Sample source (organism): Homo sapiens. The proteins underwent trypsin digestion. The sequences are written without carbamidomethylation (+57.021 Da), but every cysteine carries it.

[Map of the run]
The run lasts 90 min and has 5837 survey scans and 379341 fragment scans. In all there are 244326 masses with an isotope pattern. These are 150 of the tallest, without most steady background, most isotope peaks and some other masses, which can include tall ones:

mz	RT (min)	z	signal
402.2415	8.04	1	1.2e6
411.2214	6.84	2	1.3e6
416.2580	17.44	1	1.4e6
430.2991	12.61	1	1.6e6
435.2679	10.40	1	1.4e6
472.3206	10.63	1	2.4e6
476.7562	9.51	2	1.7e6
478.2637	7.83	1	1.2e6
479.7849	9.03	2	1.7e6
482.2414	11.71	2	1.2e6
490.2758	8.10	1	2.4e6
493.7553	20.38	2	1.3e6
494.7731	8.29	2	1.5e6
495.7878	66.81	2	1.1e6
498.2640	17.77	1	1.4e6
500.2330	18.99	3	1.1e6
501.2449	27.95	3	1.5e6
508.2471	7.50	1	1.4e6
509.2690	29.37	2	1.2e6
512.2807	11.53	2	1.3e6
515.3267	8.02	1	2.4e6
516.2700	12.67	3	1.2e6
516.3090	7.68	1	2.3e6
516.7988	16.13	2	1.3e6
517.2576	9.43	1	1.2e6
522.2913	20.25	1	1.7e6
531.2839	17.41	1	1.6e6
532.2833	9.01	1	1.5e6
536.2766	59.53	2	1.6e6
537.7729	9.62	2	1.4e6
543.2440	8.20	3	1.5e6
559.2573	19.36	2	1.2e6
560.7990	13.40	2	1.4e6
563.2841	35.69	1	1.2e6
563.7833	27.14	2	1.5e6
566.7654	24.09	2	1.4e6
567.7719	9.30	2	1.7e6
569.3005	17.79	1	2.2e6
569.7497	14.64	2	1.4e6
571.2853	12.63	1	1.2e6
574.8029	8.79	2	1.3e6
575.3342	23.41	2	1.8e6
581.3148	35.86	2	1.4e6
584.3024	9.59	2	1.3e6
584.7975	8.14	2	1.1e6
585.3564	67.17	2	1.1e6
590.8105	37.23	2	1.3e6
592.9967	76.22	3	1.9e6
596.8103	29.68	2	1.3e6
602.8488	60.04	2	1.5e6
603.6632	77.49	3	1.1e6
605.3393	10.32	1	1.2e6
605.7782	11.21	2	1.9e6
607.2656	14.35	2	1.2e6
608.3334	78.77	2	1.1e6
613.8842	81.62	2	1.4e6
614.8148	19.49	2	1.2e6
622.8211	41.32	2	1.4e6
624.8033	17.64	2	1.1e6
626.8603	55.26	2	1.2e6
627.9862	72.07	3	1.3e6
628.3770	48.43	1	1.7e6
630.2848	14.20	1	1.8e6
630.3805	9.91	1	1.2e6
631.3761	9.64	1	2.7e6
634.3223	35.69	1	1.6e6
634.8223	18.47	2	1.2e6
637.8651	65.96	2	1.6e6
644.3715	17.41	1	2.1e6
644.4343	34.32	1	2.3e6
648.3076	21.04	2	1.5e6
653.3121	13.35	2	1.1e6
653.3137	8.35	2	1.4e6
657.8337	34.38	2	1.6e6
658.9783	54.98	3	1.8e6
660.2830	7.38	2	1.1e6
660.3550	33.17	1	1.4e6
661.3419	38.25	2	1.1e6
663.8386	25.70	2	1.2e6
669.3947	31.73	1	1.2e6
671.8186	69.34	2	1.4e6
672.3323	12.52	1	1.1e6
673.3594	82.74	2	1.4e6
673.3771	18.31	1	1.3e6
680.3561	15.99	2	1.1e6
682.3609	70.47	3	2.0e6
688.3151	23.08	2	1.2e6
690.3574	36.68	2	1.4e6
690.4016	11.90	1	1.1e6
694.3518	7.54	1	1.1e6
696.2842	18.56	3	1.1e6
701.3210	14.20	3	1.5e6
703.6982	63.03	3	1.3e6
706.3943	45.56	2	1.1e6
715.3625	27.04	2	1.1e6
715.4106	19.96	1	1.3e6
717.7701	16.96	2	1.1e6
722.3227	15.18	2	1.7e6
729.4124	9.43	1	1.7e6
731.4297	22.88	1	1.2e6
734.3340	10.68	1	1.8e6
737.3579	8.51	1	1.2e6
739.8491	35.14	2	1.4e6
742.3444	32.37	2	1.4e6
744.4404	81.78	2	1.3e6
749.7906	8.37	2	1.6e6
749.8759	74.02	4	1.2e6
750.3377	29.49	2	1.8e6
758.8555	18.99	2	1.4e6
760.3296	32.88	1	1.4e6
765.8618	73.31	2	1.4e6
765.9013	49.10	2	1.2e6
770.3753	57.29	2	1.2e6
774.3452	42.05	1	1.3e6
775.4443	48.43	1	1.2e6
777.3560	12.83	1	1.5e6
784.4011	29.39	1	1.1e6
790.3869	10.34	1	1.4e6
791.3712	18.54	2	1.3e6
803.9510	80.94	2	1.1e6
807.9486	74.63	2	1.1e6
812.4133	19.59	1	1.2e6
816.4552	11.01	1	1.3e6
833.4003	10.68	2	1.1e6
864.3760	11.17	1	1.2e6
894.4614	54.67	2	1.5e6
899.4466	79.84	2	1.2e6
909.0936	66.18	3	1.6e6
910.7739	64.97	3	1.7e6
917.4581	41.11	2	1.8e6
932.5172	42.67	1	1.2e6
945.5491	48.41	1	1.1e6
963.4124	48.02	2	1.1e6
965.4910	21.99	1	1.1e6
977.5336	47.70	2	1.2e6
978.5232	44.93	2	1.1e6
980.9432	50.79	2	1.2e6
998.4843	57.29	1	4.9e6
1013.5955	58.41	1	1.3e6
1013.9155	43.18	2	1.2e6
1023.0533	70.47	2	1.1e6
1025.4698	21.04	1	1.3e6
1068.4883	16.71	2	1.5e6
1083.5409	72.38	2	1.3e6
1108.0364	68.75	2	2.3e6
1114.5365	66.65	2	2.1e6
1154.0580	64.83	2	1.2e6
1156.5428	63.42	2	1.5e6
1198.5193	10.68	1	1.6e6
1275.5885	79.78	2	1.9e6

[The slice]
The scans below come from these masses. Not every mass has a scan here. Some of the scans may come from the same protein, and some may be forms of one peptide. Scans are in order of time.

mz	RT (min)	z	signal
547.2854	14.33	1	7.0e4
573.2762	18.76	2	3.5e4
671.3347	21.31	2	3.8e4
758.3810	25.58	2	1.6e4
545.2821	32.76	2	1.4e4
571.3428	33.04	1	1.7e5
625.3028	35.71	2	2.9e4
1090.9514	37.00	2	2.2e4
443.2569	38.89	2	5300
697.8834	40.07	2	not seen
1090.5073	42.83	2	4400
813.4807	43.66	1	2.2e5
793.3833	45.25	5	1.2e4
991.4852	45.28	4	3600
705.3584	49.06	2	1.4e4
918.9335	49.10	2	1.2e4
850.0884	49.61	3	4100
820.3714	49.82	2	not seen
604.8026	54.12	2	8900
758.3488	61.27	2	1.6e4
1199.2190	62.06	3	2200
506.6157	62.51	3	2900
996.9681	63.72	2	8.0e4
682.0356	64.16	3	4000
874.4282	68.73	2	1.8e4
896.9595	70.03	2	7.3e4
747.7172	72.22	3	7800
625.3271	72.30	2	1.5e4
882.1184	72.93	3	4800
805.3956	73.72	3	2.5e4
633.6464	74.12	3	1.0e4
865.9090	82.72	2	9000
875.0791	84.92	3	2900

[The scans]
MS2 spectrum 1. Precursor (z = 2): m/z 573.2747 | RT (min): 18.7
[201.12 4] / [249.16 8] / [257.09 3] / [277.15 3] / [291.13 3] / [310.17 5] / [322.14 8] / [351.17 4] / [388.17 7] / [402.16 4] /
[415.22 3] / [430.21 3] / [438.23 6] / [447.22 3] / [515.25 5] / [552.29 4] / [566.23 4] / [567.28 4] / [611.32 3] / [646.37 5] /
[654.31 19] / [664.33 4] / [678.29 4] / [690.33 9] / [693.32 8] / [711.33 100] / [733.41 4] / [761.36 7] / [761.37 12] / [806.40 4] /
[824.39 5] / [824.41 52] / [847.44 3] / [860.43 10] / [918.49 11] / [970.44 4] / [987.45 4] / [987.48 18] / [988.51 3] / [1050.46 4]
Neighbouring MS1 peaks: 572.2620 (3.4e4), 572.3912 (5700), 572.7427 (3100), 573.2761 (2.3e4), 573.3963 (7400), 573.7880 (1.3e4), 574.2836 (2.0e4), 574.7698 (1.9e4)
Top candidate: SAYLGSEQYK
Est. probability: 0.99
Source protein: Transmembrane protein 126A (TMEM126A, Q9H061)
Fragment assignments: y6 at 711.33; y7 at 824.41; y5 at 654.31; y8 at 987.48; b3 at 322.14; y6-H2O at 693.32; y3 at 438.23; y2 at 310.17; y4 at 567.28; internal GSEQ at 402.16; y7-H2O at 806.40; y8-NH3 at 970.44

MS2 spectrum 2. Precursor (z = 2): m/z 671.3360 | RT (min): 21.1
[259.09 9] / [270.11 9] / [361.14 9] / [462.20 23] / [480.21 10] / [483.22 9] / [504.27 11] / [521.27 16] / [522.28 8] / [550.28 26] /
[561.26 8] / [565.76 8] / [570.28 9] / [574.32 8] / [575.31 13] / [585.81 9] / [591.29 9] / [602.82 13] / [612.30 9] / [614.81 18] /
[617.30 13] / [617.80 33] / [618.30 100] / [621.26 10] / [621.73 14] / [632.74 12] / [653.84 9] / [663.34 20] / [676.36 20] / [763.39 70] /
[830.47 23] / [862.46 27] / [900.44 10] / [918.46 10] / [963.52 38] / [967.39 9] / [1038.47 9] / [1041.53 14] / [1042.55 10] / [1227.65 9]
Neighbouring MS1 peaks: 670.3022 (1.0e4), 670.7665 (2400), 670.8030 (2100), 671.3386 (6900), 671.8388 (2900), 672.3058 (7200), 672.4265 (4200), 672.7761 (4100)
Top candidate: YSQTVSTASELR
Est. probability: 0.99
Source protein: Syndetin (VPS50, Q96JG6)
Fragment assignments: y7 at 763.39; y9 at 963.52; y8 at 862.46; b4-H2O at 462.20; y6 at 676.36; y5 at 575.31; y4 at 504.27; b4 at 480.21; b3-H2O at 361.14; b5-H2O at 561.26

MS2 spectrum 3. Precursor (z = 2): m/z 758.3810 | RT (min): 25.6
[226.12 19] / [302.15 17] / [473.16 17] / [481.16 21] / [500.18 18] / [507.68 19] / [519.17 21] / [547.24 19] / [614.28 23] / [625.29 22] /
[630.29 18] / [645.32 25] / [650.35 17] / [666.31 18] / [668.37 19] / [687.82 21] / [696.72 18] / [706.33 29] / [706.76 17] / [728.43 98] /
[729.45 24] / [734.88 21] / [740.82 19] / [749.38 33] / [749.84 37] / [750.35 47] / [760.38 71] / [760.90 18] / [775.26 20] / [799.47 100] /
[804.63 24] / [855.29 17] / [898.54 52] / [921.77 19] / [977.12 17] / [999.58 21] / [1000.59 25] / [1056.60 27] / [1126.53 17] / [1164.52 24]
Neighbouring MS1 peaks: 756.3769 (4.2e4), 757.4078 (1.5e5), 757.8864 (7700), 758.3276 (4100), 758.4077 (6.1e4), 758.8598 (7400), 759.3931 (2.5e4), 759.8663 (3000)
Top candidate: SEGAN(+0.98)GTVATAAIQPK
Est. probability: 0.85
Source protein: SH3 domain-containing kinase-binding protein 1 (SH3KBP1, Q96B97)
Fragment assignments: y8 at 799.47; y7 at 728.43; y9 at 898.54; parent-H2O++ at 749.38; y11 at 1056.60; y10 at 999.58; y14++ at 650.35; b13-H2O at 1126.53

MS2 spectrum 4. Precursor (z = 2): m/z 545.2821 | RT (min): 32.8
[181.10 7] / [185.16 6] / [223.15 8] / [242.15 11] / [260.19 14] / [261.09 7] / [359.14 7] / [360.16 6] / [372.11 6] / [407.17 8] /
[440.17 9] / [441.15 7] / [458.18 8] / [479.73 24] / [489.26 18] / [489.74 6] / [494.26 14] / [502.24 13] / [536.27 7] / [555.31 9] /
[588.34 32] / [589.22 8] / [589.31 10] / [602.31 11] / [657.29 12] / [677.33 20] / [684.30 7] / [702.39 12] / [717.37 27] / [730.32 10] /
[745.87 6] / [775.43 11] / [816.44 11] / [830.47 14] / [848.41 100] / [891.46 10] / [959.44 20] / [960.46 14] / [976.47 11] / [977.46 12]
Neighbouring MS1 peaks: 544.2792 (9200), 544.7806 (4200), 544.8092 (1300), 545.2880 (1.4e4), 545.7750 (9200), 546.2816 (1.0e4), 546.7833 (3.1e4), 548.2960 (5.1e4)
Top candidate: LQMEVNDIK
Est. probability: 0.99
Source protein: SH3 domain-containing kinase-binding protein 1 (SH3KBP1, Q96B97)
Fragment assignments: y7 at 848.41; y5 at 588.34; y6 at 717.37; y8-H2O++ at 479.73; y8-NH3 at 959.44; y4 at 489.26; y2 at 260.19; y8 13C at 977.46; y8 at 976.47; b2 at 242.15; internal EVND at 458.18; parent-H2O++ at 536.27; internal ME at 261.09

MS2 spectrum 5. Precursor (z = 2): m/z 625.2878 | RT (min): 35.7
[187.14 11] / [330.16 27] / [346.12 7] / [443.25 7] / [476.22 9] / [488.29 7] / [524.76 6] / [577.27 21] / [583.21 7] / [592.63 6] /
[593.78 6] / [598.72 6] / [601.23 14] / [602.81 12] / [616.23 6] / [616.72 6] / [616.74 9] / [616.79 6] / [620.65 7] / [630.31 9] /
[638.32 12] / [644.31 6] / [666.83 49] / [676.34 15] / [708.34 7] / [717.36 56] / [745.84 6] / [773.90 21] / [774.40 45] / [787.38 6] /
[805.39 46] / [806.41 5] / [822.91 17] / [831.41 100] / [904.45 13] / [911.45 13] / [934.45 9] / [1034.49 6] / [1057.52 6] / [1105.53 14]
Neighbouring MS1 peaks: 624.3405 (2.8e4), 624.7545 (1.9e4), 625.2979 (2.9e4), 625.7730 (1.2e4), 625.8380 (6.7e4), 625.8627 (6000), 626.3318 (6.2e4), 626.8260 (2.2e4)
Top candidate: TDEVEVTWRD
Est. probability: 0.99
Source protein: tRNA N6-adenosine threonylcarbamoyltransferase (OSGEP, Q9NPF4)
Fragment assignments: y6 at 805.39; y5-NH3++ at 330.16; y4 at 577.27; y5 at 676.34; y7 at 904.45; y3 at 476.22; b3 at 346.12; y6-H2O at 787.38
Further peaks fit a co-eluting peptide: TLDLTGAVGHHGDNLVEK [z=3] - b4 at 443.25; y7 at 774.40; y8 at 911.45; y10 at 1105.53

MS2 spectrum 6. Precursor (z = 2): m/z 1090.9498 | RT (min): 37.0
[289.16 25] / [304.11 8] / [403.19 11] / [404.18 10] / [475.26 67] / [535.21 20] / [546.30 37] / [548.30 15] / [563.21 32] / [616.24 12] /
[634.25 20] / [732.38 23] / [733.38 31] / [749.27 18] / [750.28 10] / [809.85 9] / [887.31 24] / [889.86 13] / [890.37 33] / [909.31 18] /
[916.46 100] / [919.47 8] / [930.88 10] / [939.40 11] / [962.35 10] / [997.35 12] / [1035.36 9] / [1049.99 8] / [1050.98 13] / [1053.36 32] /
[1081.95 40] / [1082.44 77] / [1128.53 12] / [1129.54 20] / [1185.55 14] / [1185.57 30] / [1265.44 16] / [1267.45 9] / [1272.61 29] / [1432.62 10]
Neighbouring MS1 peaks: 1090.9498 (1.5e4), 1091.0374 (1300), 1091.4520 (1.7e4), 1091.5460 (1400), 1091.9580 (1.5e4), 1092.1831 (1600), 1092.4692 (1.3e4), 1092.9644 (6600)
Top candidate: SSEVCADCSGPDPSWASVNR
Est. probability: 0.99
Source protein: ARF GTPase-activating protein GIT2 (GIT2, Q14161)
Fragment assignments: y8 at 916.46; parent-NH3++ at 1082.44; y4 at 475.26; parent-H2O++ at 1081.95; y5 at 546.30; b10 at 1053.36; b5 at 563.21; y11 at 1185.57; y12 at 1272.61; y2 at 289.16; y6 at 732.38; b6 at 634.25; b7 at 749.27; b8 at 909.31; b12 at 1265.44; y16++ at 889.86; b6-H2O at 616.24; y10 at 1128.53; b4 at 403.19; y17++ at 939.40; y13 at 1432.62; y17-NH3++ at 930.88; y15++ at 809.85; b10-H2O at 1035.36; b3 at 304.11

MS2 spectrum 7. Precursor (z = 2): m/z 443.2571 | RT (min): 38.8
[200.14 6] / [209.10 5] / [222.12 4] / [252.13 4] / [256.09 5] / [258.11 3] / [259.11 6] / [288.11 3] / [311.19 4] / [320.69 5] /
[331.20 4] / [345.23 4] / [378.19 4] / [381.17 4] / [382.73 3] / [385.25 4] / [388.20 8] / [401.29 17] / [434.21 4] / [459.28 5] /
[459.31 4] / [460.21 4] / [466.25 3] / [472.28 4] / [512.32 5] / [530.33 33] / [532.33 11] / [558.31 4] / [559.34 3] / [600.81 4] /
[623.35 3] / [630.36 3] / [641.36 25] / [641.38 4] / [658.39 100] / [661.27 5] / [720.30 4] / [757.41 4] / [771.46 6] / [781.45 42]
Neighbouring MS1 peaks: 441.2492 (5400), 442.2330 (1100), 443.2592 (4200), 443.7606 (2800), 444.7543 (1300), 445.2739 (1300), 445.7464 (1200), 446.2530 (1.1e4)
Top candidate: NIQELLR
Est. probability: 0.80
Source protein: ARF GTPase-activating protein GIT2 (GIT2, Q14161) (or a close relative), if the peptide is right
Fragment assignments: y5 at 658.39; y4 at 530.33; y5-NH3 at 641.36; y3 at 401.29; y6 at 771.46; a2 at 200.14; y5-H2O++ at 320.69; y4-H2O at 512.32; internal QE at 258.11

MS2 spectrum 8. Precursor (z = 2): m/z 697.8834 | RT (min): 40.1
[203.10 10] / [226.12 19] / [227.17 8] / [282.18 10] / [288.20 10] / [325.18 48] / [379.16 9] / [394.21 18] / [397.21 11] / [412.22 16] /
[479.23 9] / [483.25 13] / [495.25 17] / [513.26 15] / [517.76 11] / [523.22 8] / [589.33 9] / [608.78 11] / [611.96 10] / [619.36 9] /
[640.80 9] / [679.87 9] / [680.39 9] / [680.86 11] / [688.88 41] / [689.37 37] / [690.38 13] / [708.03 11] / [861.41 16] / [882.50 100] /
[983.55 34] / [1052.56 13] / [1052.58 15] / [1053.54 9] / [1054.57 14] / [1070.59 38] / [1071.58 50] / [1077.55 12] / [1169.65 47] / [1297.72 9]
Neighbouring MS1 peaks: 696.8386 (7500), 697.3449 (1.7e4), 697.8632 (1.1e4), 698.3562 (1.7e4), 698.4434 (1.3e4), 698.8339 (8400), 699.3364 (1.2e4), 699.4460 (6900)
Top candidate: QPVSTSSKTVTLF
Est. probability: 0.30
Next best: PQVSTSSKTVTLF (0.15)
Source protein: Syndetin (VPS50, Q96JG6), if the peptide is right
Fragment assignments for the first candidate: y8 at 882.50; y10 13C at 1071.58; b3 at 325.18; y11 at 1169.65; parent-H2O++ at 688.88; y10 at 1070.59; parent-NH3++ at 689.37; y9 at 983.55; b2 at 226.12; b4-H2O at 394.21; b5-H2O at 495.25; b4 at 412.22; b5 at 513.26; y10-H2O at 1052.56; y10-NH3 at 1053.54

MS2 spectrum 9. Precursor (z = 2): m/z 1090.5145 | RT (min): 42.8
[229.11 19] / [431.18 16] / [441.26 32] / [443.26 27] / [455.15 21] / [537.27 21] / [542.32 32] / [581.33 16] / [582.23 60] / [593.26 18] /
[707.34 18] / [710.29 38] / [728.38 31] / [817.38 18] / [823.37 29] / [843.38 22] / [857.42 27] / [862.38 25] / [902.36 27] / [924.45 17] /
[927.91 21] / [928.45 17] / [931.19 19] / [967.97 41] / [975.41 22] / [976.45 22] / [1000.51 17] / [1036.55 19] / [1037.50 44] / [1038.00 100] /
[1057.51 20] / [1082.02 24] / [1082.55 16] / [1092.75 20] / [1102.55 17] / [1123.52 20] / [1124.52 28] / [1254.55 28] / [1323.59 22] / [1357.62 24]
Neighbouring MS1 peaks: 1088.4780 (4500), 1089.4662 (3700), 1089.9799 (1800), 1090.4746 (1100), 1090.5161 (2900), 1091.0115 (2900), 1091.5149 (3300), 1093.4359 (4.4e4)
Top candidate: VEVITGEEAESNVLQM(+15.99)QCK
Est. probability: 0.99
Source protein: Ran-binding protein 3 (RANBP3, Q9H6Z4)
Fragment assignments: y4 at 582.23; y5 at 710.29; b5 at 542.32; b4 at 441.26; b7 at 728.38; y6 at 823.37; y9 13C at 1124.52; b8 at 857.42; b13 at 1357.62; parent-NH3++ at 1082.02; y17++ at 976.45; y11 at 1323.59; y9 at 1123.52; b10 at 1057.51; b9 at 928.45; b6-H2O at 581.33

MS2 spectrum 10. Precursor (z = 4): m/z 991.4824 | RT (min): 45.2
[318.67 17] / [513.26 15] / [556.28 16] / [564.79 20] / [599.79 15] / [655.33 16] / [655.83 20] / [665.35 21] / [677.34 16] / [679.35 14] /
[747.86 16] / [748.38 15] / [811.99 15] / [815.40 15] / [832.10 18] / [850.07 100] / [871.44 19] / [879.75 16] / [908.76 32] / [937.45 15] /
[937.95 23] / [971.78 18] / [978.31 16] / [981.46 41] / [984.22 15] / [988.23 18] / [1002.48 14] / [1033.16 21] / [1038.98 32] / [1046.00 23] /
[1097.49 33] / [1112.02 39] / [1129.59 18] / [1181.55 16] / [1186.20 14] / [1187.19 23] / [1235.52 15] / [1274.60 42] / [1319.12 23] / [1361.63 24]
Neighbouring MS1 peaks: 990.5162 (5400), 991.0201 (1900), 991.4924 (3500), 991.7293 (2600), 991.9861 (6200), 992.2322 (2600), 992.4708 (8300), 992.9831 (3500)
Top candidate: RPPSQSLTSSSLSSPDIFDSPSPEEDKEEHISLAHR
Est. probability: 0.60
Source protein: SH3 domain-containing kinase-binding protein 1 (SH3KBP1, Q96B97), if the peptide is right
Fragment assignments: y22+++ at 850.07; y22++ at 1274.60; y19++ at 1112.02; y24++ at 1361.63; y16++ 13C at 937.95; b11++ at 564.79; b13-H2O++ at 655.83; b11-NH3++ at 556.28; y16++ at 937.45; b15-NH3++ at 748.38

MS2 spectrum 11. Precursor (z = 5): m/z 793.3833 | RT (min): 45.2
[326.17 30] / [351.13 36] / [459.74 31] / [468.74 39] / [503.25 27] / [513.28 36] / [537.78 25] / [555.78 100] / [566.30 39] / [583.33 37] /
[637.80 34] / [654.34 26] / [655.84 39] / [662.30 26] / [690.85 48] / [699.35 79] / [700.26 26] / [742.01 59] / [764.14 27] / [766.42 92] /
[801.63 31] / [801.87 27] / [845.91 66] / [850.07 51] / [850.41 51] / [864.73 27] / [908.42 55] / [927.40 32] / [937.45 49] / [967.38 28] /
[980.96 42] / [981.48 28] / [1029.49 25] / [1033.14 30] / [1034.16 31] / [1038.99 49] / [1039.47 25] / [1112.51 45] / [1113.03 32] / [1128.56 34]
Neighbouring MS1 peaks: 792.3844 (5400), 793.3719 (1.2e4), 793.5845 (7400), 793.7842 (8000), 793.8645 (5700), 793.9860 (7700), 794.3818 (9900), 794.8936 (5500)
Top candidate: RPPSQSLTSSSLSSPDIFDSPSPEEDKEEHISLAHR
Est. probability: 0.60
Source protein: SH3 domain-containing kinase-binding protein 1 (SH3KBP1, Q96B97), if the peptide is right
Fragment assignments: b11-H2O++ at 555.78; b7 at 766.42; b14-H2O++ at 699.35; y22+++ at 850.07; y16++ at 937.45; y17++ at 980.96; b13-H2O++ at 655.84; b9-H2O++ at 468.74; b5 at 566.30; y5 at 583.33; b11 at 1128.56; internal PDI at 326.17

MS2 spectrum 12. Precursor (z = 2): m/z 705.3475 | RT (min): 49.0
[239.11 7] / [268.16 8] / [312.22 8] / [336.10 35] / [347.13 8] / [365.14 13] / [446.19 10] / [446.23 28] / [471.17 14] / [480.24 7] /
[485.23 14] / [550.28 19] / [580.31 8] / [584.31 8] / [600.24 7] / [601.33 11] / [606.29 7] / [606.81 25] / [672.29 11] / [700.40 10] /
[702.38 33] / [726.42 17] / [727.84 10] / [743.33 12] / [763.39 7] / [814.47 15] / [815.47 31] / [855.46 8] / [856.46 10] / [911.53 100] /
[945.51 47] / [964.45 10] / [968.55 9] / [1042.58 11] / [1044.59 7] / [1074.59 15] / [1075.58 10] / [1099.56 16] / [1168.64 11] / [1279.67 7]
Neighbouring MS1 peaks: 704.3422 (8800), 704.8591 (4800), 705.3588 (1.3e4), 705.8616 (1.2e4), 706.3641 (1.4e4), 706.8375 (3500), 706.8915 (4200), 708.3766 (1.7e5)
Top candidate: MGM(+15.99)YPGVLVPSSR
Est. probability: 0.50
Next best: M(+15.99)GMYPGVLVPSSR (0.40)
Source protein: Arylsulfatase A (ARSA, P15289)
Fragment assignments for the first candidate: y9 at 911.53; b3 at 336.10; y4 at 446.23; y10 at 1074.59; y8 at 814.47; b9 at 964.45; internal VLV at 312.22

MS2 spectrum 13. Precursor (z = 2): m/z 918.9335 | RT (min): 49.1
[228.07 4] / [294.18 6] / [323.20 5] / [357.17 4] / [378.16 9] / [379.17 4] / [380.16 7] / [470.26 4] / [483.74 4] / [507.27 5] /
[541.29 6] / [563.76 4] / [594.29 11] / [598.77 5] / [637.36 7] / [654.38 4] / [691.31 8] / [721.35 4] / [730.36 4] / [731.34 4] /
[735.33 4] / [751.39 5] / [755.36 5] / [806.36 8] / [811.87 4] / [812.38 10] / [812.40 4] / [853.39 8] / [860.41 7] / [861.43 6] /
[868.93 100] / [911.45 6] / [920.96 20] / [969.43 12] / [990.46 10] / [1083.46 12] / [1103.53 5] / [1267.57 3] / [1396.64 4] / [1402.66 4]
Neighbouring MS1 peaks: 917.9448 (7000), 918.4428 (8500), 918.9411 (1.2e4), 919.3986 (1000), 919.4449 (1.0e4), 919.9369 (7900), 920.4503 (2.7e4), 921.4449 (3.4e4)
Top candidate: DVYLQDIHCVSSLCK
Est. probability: 0.99
Source protein: Rho GTPase-activating protein 30 (ARHGAP30, Q7Z6I6)
Fragment assignments: y5 at 594.29; y8 at 990.46; y7 at 853.39; y14++ at 861.43; y4 at 507.27; y9 at 1103.53; y12++ at 730.36; y12-H2O++ at 721.35; b8-H2O++ at 483.74; b9-H2O++ at 563.76

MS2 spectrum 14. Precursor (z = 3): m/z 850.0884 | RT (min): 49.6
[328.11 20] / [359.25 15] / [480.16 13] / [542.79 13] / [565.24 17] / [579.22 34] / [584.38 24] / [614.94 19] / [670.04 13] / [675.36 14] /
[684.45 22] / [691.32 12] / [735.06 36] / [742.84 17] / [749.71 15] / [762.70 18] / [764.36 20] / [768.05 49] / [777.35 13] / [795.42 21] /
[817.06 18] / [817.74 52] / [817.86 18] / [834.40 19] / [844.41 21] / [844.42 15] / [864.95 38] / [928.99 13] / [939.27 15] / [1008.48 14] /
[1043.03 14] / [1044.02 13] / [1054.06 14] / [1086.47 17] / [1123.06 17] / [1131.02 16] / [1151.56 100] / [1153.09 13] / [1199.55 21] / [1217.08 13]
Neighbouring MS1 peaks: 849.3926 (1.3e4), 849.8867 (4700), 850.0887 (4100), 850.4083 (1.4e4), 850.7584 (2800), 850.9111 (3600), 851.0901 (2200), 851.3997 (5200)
Top candidate: VFGCDLQEHLQHSGQEVPQVLK
Est. probability: 0.90
Source protein: Rho GTPase-activating protein 30 (ARHGAP30, Q7Z6I6)
Fragment assignments: y20++ at 1151.56; y20+++ at 768.05; y15++ at 864.95; b5 at 579.22; y5 at 584.38; parent-NH3+++ at 844.41; b10 at 1199.55; y21+++ at 817.06; b9 at 1086.47; y19++ at 1123.06; y12++ at 675.36; y18++ at 1043.03; internal FGCD at 480.16; y16++ at 928.99

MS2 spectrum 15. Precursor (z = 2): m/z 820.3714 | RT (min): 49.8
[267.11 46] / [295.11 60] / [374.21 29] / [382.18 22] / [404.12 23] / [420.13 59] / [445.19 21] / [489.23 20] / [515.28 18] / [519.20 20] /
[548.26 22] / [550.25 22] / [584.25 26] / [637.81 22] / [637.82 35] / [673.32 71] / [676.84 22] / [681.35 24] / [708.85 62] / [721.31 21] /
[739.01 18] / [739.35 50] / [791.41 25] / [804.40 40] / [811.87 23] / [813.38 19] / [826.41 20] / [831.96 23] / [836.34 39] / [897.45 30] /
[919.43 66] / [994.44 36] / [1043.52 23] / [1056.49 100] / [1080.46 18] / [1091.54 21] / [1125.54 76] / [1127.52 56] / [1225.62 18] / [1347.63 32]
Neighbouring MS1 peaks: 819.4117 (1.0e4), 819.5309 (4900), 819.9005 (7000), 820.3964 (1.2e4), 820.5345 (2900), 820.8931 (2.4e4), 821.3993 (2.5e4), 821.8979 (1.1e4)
Top candidate: YMAFAHDLMADAQR
Est. probability: 0.99
Source protein: Arylsulfatase A (ARSA, P15289)
Fragment assignments: y9 at 1056.49; y12++ at 673.32; y8 at 919.43; b2 at 295.11; y10 at 1127.52; a2 at 267.11; y7 at 804.40; b7 at 836.34; y3 at 374.21; b5 at 584.25; y11++ at 637.81; b6 at 721.31; y4 at 489.23; b9 at 1080.46

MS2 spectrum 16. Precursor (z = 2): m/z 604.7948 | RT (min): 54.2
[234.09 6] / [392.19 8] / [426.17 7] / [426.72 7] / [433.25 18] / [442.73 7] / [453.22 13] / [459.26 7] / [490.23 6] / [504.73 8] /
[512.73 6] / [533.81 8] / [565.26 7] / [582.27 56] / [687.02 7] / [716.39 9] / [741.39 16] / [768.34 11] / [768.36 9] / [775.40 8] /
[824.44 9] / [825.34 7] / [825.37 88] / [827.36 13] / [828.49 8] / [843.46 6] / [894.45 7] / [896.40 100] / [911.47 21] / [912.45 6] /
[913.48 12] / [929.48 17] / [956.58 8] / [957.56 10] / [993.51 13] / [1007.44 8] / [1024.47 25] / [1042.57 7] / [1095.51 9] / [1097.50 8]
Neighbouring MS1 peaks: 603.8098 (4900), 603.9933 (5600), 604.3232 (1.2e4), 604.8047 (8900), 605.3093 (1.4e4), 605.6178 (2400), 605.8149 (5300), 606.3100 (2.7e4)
Top candidate: IAQAGWEMFR
Est. probability: 0.99
Source protein: tRNA N6-adenosine threonylcarbamoyltransferase (OSGEP, Q9NPF4)
Fragment assignments: y7 at 896.40; y6 at 825.37; y4 at 582.27; y8 at 1024.47; y3 at 453.22; y9 at 1095.51; y5 at 768.36; y8-NH3 at 1007.44; y8++ at 512.73

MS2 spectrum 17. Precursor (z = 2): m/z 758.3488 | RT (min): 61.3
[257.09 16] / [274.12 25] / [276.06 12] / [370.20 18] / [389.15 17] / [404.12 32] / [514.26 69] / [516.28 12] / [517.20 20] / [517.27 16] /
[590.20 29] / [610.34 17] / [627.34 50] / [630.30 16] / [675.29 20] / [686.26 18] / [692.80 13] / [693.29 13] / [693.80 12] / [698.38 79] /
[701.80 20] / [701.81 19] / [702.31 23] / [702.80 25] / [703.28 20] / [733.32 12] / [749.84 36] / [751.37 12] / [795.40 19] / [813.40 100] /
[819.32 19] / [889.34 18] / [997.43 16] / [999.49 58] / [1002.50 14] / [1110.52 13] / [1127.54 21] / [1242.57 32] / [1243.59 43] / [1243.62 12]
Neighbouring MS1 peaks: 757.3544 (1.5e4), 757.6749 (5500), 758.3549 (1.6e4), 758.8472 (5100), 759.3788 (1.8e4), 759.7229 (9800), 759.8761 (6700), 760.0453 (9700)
Top candidate: CLDHNAKCPLCK
Est. probability: 0.90
Source protein: LON peptidase N-terminal domain and RING finger protein 3 (LONRF3, Q496Y0)
Fragment assignments: y10 13C at 1243.59; parent-NH3++ at 749.84; y10 at 1242.57; b2 at 274.12; y9 at 1127.54; b3 at 389.15; y4 at 517.27; b6-H2O at 693.29; y9-NH3 at 1110.52

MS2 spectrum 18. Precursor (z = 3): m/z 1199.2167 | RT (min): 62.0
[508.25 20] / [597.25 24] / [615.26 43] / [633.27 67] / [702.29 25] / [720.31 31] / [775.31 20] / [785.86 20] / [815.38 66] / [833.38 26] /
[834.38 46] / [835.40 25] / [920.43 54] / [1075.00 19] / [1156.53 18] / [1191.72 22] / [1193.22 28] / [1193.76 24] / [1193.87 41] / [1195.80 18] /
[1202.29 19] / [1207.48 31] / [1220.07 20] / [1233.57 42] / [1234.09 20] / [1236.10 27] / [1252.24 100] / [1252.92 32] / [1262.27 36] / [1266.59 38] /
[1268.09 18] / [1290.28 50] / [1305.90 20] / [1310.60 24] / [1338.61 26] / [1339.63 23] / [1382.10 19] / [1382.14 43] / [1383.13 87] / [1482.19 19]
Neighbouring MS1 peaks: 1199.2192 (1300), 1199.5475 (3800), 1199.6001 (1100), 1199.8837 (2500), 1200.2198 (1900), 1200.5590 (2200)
Top candidate: TTEETASISGSPAESSCQVEHSSALAVEELGFER
Est. probability: 0.60
Source protein: Ubiquitin carboxyl-terminal hydrolase MINDY-3 (MINDY3, Q9H8M7), if the peptide is right
Fragment assignments: b6 at 633.27; b8-H2O at 815.38; b9 at 920.43; b6-H2O at 615.26; y26++ at 1382.14; y23++ at 1266.59; b7 at 720.31; parent-H2O+++ at 1193.22; y25++ at 1338.61; b8 at 833.38; b7-H2O at 702.29; y4 at 508.25; y28++ at 1482.19

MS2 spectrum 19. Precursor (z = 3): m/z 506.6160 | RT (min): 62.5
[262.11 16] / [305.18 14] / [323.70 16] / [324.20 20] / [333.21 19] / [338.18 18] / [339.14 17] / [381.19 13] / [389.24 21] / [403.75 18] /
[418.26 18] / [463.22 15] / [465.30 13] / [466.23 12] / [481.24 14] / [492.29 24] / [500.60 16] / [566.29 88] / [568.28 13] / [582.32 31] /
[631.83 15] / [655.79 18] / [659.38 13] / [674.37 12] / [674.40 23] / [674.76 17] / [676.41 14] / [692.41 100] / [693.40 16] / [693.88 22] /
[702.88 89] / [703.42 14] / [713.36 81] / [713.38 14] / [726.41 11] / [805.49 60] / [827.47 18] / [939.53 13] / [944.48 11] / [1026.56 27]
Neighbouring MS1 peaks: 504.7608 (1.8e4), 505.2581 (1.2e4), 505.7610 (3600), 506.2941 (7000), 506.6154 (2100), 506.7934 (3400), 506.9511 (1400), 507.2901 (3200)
Top candidate: IGAIHSLIFGGFASK
Est. probability: 0.99
Source protein: Acyl-CoA synthetase short-chain family member 3, mitochondrial (ACSS3, Q9H6R3)
Fragment assignments: b7 at 692.41; y14++ at 702.88; y6 at 566.29; y7 at 713.36; b8 at 805.49; y11++ at 582.32; y10 at 1026.56; b5 at 492.29; b7-H2O at 674.40; y14-H2O++ at 693.88; internal IHS at 338.18; y3 at 305.18; y9 at 939.53; y13++ at 674.37

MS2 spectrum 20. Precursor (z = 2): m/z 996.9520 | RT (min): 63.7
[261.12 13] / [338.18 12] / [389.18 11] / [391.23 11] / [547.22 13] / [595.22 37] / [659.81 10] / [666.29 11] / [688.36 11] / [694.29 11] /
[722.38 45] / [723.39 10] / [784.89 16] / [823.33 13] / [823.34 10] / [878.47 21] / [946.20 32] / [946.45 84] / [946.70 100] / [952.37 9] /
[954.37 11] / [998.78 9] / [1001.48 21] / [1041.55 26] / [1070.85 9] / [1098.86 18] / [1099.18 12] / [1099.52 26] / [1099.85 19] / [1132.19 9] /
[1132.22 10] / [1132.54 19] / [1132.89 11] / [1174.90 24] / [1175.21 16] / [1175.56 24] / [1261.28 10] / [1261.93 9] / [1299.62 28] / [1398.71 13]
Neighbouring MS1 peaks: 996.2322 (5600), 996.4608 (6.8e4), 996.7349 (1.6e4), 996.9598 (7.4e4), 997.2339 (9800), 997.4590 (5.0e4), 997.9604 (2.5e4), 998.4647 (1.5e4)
Top candidate: SCAEFVEEYGVVDGIYR
Est. probability: 0.90
Source protein: Rho GTPase-activating protein 30 (ARHGAP30, Q7Z6I6)
Fragment assignments: y6 at 722.38; b5 at 595.22; y11 at 1299.62; y9 at 1041.55; y8 at 878.47; y12 at 1398.71; b7 at 823.33; y2 at 338.18; b6 at 694.29; a6 at 666.29; b8 at 952.37

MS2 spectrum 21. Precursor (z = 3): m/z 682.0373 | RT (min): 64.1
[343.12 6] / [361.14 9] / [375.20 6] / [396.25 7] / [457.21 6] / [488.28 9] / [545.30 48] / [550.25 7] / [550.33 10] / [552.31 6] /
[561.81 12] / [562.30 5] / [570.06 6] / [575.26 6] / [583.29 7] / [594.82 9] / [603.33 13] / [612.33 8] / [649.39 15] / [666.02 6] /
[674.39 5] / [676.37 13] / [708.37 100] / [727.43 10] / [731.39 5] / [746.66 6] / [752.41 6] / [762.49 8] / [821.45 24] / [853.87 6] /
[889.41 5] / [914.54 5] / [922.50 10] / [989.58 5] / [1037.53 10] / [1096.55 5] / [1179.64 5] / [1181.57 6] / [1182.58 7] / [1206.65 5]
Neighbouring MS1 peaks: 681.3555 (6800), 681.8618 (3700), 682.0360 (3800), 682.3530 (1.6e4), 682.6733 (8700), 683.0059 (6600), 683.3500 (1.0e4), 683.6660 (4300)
Top candidate: LSHLVVLTSGDTLYGLAER
Est. probability: 0.99
Source protein: Syndetin (VPS50, Q96JG6)
Fragment assignments: y6 at 708.37; y5 at 545.30; y7 at 821.45; b6 at 649.39; b12-H2O++ at 603.33; parent-NH3+++ at 676.37; b11++ at 561.81; y8 at 922.50; y9 at 1037.53; b5 at 550.33; y4 at 488.28; internal TSGD at 361.14; b7 at 762.49; b12++ at 612.33; y11 13C at 1182.58; y11 at 1181.57; y3 at 375.20; b10-H2O at 989.58

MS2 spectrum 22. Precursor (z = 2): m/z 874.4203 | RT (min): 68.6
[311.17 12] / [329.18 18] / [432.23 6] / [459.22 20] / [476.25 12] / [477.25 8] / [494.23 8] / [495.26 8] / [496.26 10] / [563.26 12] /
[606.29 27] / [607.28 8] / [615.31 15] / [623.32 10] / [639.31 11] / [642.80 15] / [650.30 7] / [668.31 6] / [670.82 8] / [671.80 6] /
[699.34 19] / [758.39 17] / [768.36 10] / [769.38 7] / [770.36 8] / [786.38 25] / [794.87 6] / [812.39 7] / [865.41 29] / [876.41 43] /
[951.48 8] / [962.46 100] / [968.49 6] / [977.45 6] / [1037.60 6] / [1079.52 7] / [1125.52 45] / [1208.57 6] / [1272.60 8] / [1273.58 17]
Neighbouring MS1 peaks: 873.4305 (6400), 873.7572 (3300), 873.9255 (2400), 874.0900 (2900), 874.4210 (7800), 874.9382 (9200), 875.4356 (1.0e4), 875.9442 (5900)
Top candidate: QSLFFYPSYPDEVR
Est. probability: 0.90
Source protein: Arylsulfatase A (ARSA, P15289)
Fragment assignments: y8 at 962.46; y9 at 1125.52; y7 at 865.41; b5-NH3 at 606.29; b6 at 786.38; b4-NH3 at 459.22; b3 at 329.18; a6 at 758.39; y5 at 615.31; b3-H2O at 311.17; b4 at 476.25; y9++ at 563.26; b5 at 623.32; internal SLFF at 495.26; y10 at 1272.60

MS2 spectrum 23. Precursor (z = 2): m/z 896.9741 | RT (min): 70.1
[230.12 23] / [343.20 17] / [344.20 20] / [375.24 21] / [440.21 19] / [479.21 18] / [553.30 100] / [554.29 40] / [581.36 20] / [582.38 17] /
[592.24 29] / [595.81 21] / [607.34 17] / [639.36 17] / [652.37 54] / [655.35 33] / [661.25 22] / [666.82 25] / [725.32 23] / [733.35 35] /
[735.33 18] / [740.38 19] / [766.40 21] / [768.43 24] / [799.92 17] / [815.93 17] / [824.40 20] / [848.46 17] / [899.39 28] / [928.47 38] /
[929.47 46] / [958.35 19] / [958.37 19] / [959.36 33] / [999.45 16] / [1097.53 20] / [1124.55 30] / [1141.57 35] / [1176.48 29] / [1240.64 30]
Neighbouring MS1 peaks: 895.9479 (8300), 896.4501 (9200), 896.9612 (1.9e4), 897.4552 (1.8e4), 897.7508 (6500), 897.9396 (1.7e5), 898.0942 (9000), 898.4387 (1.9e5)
Top candidate: (-17.03)-QLTNLVNVCLGSHINK
Est. probability: 0.90
Source protein: Syndetin (VPS50, Q96JG6)
Fragment assignments: b5 at 553.30; b6 at 652.37; y8 at 928.47; y10 at 1141.57; y6 at 655.35; y11 at 1240.64; y10-NH3 at 1124.55; y7 at 768.43; b7 at 766.40; b4 at 440.21; b8-NH3 at 848.46

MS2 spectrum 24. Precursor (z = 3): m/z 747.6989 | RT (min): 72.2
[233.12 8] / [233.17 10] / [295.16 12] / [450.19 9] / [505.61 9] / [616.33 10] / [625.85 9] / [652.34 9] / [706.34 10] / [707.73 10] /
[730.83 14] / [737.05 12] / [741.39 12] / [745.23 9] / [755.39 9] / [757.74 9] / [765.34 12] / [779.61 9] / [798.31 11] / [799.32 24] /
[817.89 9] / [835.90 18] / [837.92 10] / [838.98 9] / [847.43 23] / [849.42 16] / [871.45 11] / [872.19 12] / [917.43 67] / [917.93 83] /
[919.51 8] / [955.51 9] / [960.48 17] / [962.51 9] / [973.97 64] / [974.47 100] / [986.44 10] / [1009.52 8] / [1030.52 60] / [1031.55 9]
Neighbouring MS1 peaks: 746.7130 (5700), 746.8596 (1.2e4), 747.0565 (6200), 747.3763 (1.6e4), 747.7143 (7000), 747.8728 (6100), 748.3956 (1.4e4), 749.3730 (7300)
Top candidate: AQSHDCVPVLSEHPLYILY
Est. probability: 0.85
Source protein: Acyl-CoA synthetase short-chain family member 3, mitochondrial (ACSS3, Q9H6R3)
Fragment assignments: b17++ 13C at 974.47; b16++ 13C at 917.93; b16++ at 917.43; b17++ at 973.97; b18++ at 1030.52; b15++ at 835.90; b13++ at 730.83; y2 at 295.16; b7 at 798.31

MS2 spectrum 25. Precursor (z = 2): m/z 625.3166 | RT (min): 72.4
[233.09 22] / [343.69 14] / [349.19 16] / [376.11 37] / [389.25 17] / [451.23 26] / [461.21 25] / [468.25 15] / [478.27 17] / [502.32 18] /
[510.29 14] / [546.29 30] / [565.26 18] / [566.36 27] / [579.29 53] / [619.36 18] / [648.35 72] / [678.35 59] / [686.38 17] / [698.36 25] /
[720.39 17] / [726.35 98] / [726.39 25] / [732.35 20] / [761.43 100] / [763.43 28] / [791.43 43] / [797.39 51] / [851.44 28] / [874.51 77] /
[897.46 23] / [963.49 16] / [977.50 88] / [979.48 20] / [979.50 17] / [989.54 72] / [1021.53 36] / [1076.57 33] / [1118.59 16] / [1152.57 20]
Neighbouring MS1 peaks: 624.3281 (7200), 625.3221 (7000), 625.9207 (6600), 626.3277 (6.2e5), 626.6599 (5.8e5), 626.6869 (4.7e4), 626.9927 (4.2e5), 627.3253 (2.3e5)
Top candidate: MEDILCVLTR
Est. probability: 0.99
Source protein: ATP-dependent DNA helicase DDX31 (DDX31, Q9H8H2)
Fragment assignments: y6 at 761.43; y7 at 874.51; y5 at 648.35; y8 at 989.54; b3 at 376.11; a2 at 233.09; y3 at 389.25; y9 at 1118.59
Further peaks fit a co-eluting peptide: HLAEQFAVGEIITDMAK [z=3] - y3 at 349.19; b4 at 451.23; y5 at 565.26; b5 at 579.29; y6 at 678.35; b6 at 726.35; y7 at 791.43; b7 at 797.39; y9 at 977.50

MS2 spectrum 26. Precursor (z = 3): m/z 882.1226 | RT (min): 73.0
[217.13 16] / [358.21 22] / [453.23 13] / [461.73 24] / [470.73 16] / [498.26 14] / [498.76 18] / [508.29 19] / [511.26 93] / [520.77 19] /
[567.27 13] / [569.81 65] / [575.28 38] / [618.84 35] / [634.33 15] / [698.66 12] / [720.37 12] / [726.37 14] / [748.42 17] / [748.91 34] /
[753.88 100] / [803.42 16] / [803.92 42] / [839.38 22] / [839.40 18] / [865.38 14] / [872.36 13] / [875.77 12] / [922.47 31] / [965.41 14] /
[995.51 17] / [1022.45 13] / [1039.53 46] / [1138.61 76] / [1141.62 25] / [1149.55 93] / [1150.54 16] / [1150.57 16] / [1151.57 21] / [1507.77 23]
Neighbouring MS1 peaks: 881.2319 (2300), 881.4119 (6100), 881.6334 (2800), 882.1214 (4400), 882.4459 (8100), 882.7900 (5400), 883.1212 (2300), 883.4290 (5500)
Top candidate: HSALVTETTVVPFLPVNPEYSSTR
Est. probability: 0.60
Source protein: ARF GTPase-activating protein GIT2 (GIT2, Q14161), if the peptide is right
Fragment assignments: y13++ at 753.88; b10-H2O++ at 511.26; y10 at 1149.55; b11 at 1138.61; b11++ at 569.81; b10 at 1039.53; y10++ at 575.28; b9-H2O at 922.47; b9-H2O++ at 461.73; y7 at 839.38; b5 at 508.29; b14++ at 748.42; y14++ at 803.42; b7-H2O at 720.37

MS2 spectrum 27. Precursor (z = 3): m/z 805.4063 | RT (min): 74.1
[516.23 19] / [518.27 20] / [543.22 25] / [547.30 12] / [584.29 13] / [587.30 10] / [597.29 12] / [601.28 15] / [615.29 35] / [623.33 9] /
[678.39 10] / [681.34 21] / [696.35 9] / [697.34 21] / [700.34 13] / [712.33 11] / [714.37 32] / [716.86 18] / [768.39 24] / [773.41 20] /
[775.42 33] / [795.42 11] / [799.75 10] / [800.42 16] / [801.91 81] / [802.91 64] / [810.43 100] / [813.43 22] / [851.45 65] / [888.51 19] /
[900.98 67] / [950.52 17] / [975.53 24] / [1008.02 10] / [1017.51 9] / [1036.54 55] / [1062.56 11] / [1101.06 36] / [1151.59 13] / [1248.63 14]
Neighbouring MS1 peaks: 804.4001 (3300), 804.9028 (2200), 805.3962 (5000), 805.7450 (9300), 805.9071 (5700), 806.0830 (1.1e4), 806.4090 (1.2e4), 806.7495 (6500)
Top candidate: NGQHFIIPQMADSSLDLSELAK
Est. probability: 0.90
Source protein: ARF GTPase-activating protein GIT2 (GIT2, Q14161)
Fragment assignments: b7 at 810.43; y15++ at 802.91; y7 at 775.42; internal PQMAD at 543.22; y9 at 975.53; b6 at 697.34; y13-H2O++ at 681.34; b9++ at 518.27; y8 at 888.51; y12 at 1248.63; y5 at 547.30; y10 at 1062.56; b9-H2O at 1017.51

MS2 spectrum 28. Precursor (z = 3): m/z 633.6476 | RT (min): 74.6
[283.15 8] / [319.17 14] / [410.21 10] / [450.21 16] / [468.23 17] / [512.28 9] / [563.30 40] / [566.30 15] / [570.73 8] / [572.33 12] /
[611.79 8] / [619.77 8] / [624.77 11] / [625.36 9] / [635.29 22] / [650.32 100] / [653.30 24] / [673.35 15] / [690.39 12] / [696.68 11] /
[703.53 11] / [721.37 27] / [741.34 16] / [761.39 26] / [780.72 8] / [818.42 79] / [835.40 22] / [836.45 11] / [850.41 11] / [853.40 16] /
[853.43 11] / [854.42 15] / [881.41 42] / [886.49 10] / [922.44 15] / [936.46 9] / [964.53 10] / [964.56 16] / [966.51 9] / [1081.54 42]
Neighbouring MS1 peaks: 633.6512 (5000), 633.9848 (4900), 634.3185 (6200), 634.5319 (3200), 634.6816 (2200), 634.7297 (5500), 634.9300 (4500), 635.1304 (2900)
Top candidate: SIWEHSLLDPASIMSGR
Est. probability: 0.99
Source protein: ARF GTPase-activating protein GIT2 (GIT2, Q14161)
Fragment assignments: y6 at 650.32; y8 at 818.42; b9 at 1081.54; y5 at 563.30; y7 at 721.37; b5 at 653.30; b5-H2O at 635.29; b7-H2O at 835.40; y4 at 450.21; y3 at 319.17; b7 at 853.43; b8 at 966.51

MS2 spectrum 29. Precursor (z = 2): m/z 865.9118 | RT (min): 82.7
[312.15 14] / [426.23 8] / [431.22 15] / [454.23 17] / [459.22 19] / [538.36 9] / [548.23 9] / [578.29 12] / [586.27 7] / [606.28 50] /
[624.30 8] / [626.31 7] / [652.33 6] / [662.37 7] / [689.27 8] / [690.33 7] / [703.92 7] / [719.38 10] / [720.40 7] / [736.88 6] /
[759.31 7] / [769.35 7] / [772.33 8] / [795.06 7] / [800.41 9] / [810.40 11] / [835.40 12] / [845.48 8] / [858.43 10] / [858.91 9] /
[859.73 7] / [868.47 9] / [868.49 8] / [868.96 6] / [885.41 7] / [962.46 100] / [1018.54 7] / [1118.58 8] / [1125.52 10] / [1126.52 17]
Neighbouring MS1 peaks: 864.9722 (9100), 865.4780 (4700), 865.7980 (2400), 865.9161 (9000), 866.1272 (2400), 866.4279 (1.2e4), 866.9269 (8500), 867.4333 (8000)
Compared with scan 22, the neutral mass is about 17.02 Da lighter. Shared peaks include that scan's y8 and y9. Moved by the same mass: scan 22's b6 to 769.35.
Top candidate: (-17.03)-QSLFFYPSYPDEVR
Est. probability: 0.90
Source protein: Arylsulfatase A (ARSA, P15289)
Fragment assignments: y8 at 962.46; b5 at 606.28; b4 at 459.22; y13++ at 810.40; y9 at 1125.52; b6 at 769.35

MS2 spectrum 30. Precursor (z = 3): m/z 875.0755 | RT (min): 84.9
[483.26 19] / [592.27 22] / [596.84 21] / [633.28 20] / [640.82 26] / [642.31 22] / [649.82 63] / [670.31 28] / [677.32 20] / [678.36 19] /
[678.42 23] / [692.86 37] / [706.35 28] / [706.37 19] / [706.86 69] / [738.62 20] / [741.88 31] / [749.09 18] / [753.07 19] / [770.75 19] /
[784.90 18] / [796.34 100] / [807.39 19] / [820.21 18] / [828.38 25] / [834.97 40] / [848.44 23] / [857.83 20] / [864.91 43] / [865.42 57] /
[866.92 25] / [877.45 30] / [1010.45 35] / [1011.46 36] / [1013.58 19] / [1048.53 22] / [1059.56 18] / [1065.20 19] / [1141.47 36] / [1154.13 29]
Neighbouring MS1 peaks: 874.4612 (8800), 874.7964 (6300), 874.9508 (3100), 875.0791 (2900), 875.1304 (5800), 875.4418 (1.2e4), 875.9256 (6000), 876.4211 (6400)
Top candidate: LQSLSNHLFEELAMDVYDEVDR
Est. probability: 0.90
Source protein: ARF GTPase-activating protein GIT2 (GIT2, Q14161)
Fragment assignments: y6 at 796.34; b11++ at 649.82; b15++ 13C at 865.42; b15++ at 864.91; y8 13C at 1011.46; y9 at 1141.47; y8 at 1010.45; b13++ at 741.88; b11-H2O++ at 640.82; y5 at 633.28; b14++ at 807.39; b12++ at 706.37

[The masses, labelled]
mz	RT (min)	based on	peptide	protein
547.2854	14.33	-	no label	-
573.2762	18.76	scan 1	SAYLGSEQYK	TMEM126A
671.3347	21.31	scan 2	YSQTVSTASELR	VPS50
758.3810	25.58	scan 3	SEGAN(+0.98)GTVATAAIQPK	SH3KBP1
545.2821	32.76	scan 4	LQMEVNDIK	SH3KBP1
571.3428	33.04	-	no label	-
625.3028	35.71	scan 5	TDEVEVTWRD	OSGEP
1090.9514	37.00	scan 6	SSEVCADCSGPDPSWASVNR	GIT2
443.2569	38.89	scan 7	NIQELLR (uncertain)	GIT2 (or a close relative), if the peptide is right
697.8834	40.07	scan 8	QPVSTSSKTVTLF (only a guess)	VPS50, if the peptide is right
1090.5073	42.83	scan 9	VEVITGEEAESNVLQM(+15.99)QCK	RANBP3
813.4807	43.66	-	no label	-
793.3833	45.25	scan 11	RPPSQSLTSSSLSSPDIFDSPSPEEDKEEHISLAHR (uncertain)	SH3KBP1, if the peptide is right
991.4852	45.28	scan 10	RPPSQSLTSSSLSSPDIFDSPSPEEDKEEHISLAHR (uncertain)	SH3KBP1, if the peptide is right
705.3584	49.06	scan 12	MGM(+15.99)YPGVLVPSSR (site uncertain)	ARSA
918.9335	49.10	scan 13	DVYLQDIHCVSSLCK	ARHGAP30
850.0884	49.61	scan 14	VFGCDLQEHLQHSGQEVPQVLK	ARHGAP30
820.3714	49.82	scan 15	YMAFAHDLMADAQR	ARSA
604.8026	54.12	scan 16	IAQAGWEMFR	OSGEP
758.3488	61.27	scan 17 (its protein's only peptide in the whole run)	CLDHNAKCPLCK	LONRF3 (rests on one peptide)
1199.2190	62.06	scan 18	TTEETASISGSPAESSCQVEHSSALAVEELGFER (uncertain)	MINDY3, if the peptide is right
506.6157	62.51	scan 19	IGAIHSLIFGGFASK	ACSS3
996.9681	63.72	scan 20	SCAEFVEEYGVVDGIYR	ARHGAP30
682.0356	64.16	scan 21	LSHLVVLTSGDTLYGLAER	VPS50
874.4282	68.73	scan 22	QSLFFYPSYPDEVR	ARSA
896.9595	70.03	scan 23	(-17.03)-QLTNLVNVCLGSHINK	VPS50
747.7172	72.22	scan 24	AQSHDCVPVLSEHPLYILY	ACSS3
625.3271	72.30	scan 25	MEDILCVLTR	DDX31
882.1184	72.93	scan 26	HSALVTETTVVPFLPVNPEYSSTR (uncertain)	GIT2, if the peptide is right
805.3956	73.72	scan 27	NGQHFIIPQMADSSLDLSELAK	GIT2
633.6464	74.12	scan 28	SIWEHSLLDPASIMSGR	GIT2
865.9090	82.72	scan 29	(-17.03)-QSLFFYPSYPDEVR	ARSA
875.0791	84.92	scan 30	LQSLSNHLFEELAMDVYDEVDR	GIT2

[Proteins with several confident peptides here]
- Scans 2, 21 and 23: 3 peptides of Syndetin (VPS50, Q96JG6). These scans cover residues 711-729, 766-777 and 931-946 of its 964 residues. Scan 8 may belong here too.
- Scans 3 and 4: 2 peptides of SH3 domain-containing kinase-binding protein 1 (SH3KBP1, Q96B97). These scans cover residues 193-208 and 651-659 of its 665 residues. Scans 10 and 11 may belong here too.
- Scans 5 and 16: 2 peptides of tRNA N6-adenosine threonylcarbamoyltransferase (OSGEP, Q9NPF4). These scans cover residues 299-308 and 326-335 of its 335 residues.
- Scans 6, 27, 28 and 30: 4 peptides of ARF GTPase-activating protein GIT2 (GIT2, Q14161). These scans cover residues 7-26, 74-90, 243-264 and 270-291 of its 759 residues. Scans 7 and 26 may belong here too.
- Scans 12, 15, 22 and 29: 3 peptides of Arylsulfatase A (ARSA, P15289). These scans cover residues 85-97, 201-214 and 371-384 of its 507 residues.
- Scans 13, 14 and 20: 3 peptides of Rho GTPase-activating protein 30 (ARHGAP30, Q7Z6I6). These scans cover residues 17-55 and 81-95 of its 1101 residues.
- Scans 19 and 24: 2 peptides of Acyl-CoA synthetase short-chain family member 3, mitochondrial (ACSS3, Q9H6R3). These scans cover residues 191-205 and 280-298 of its 686 residues.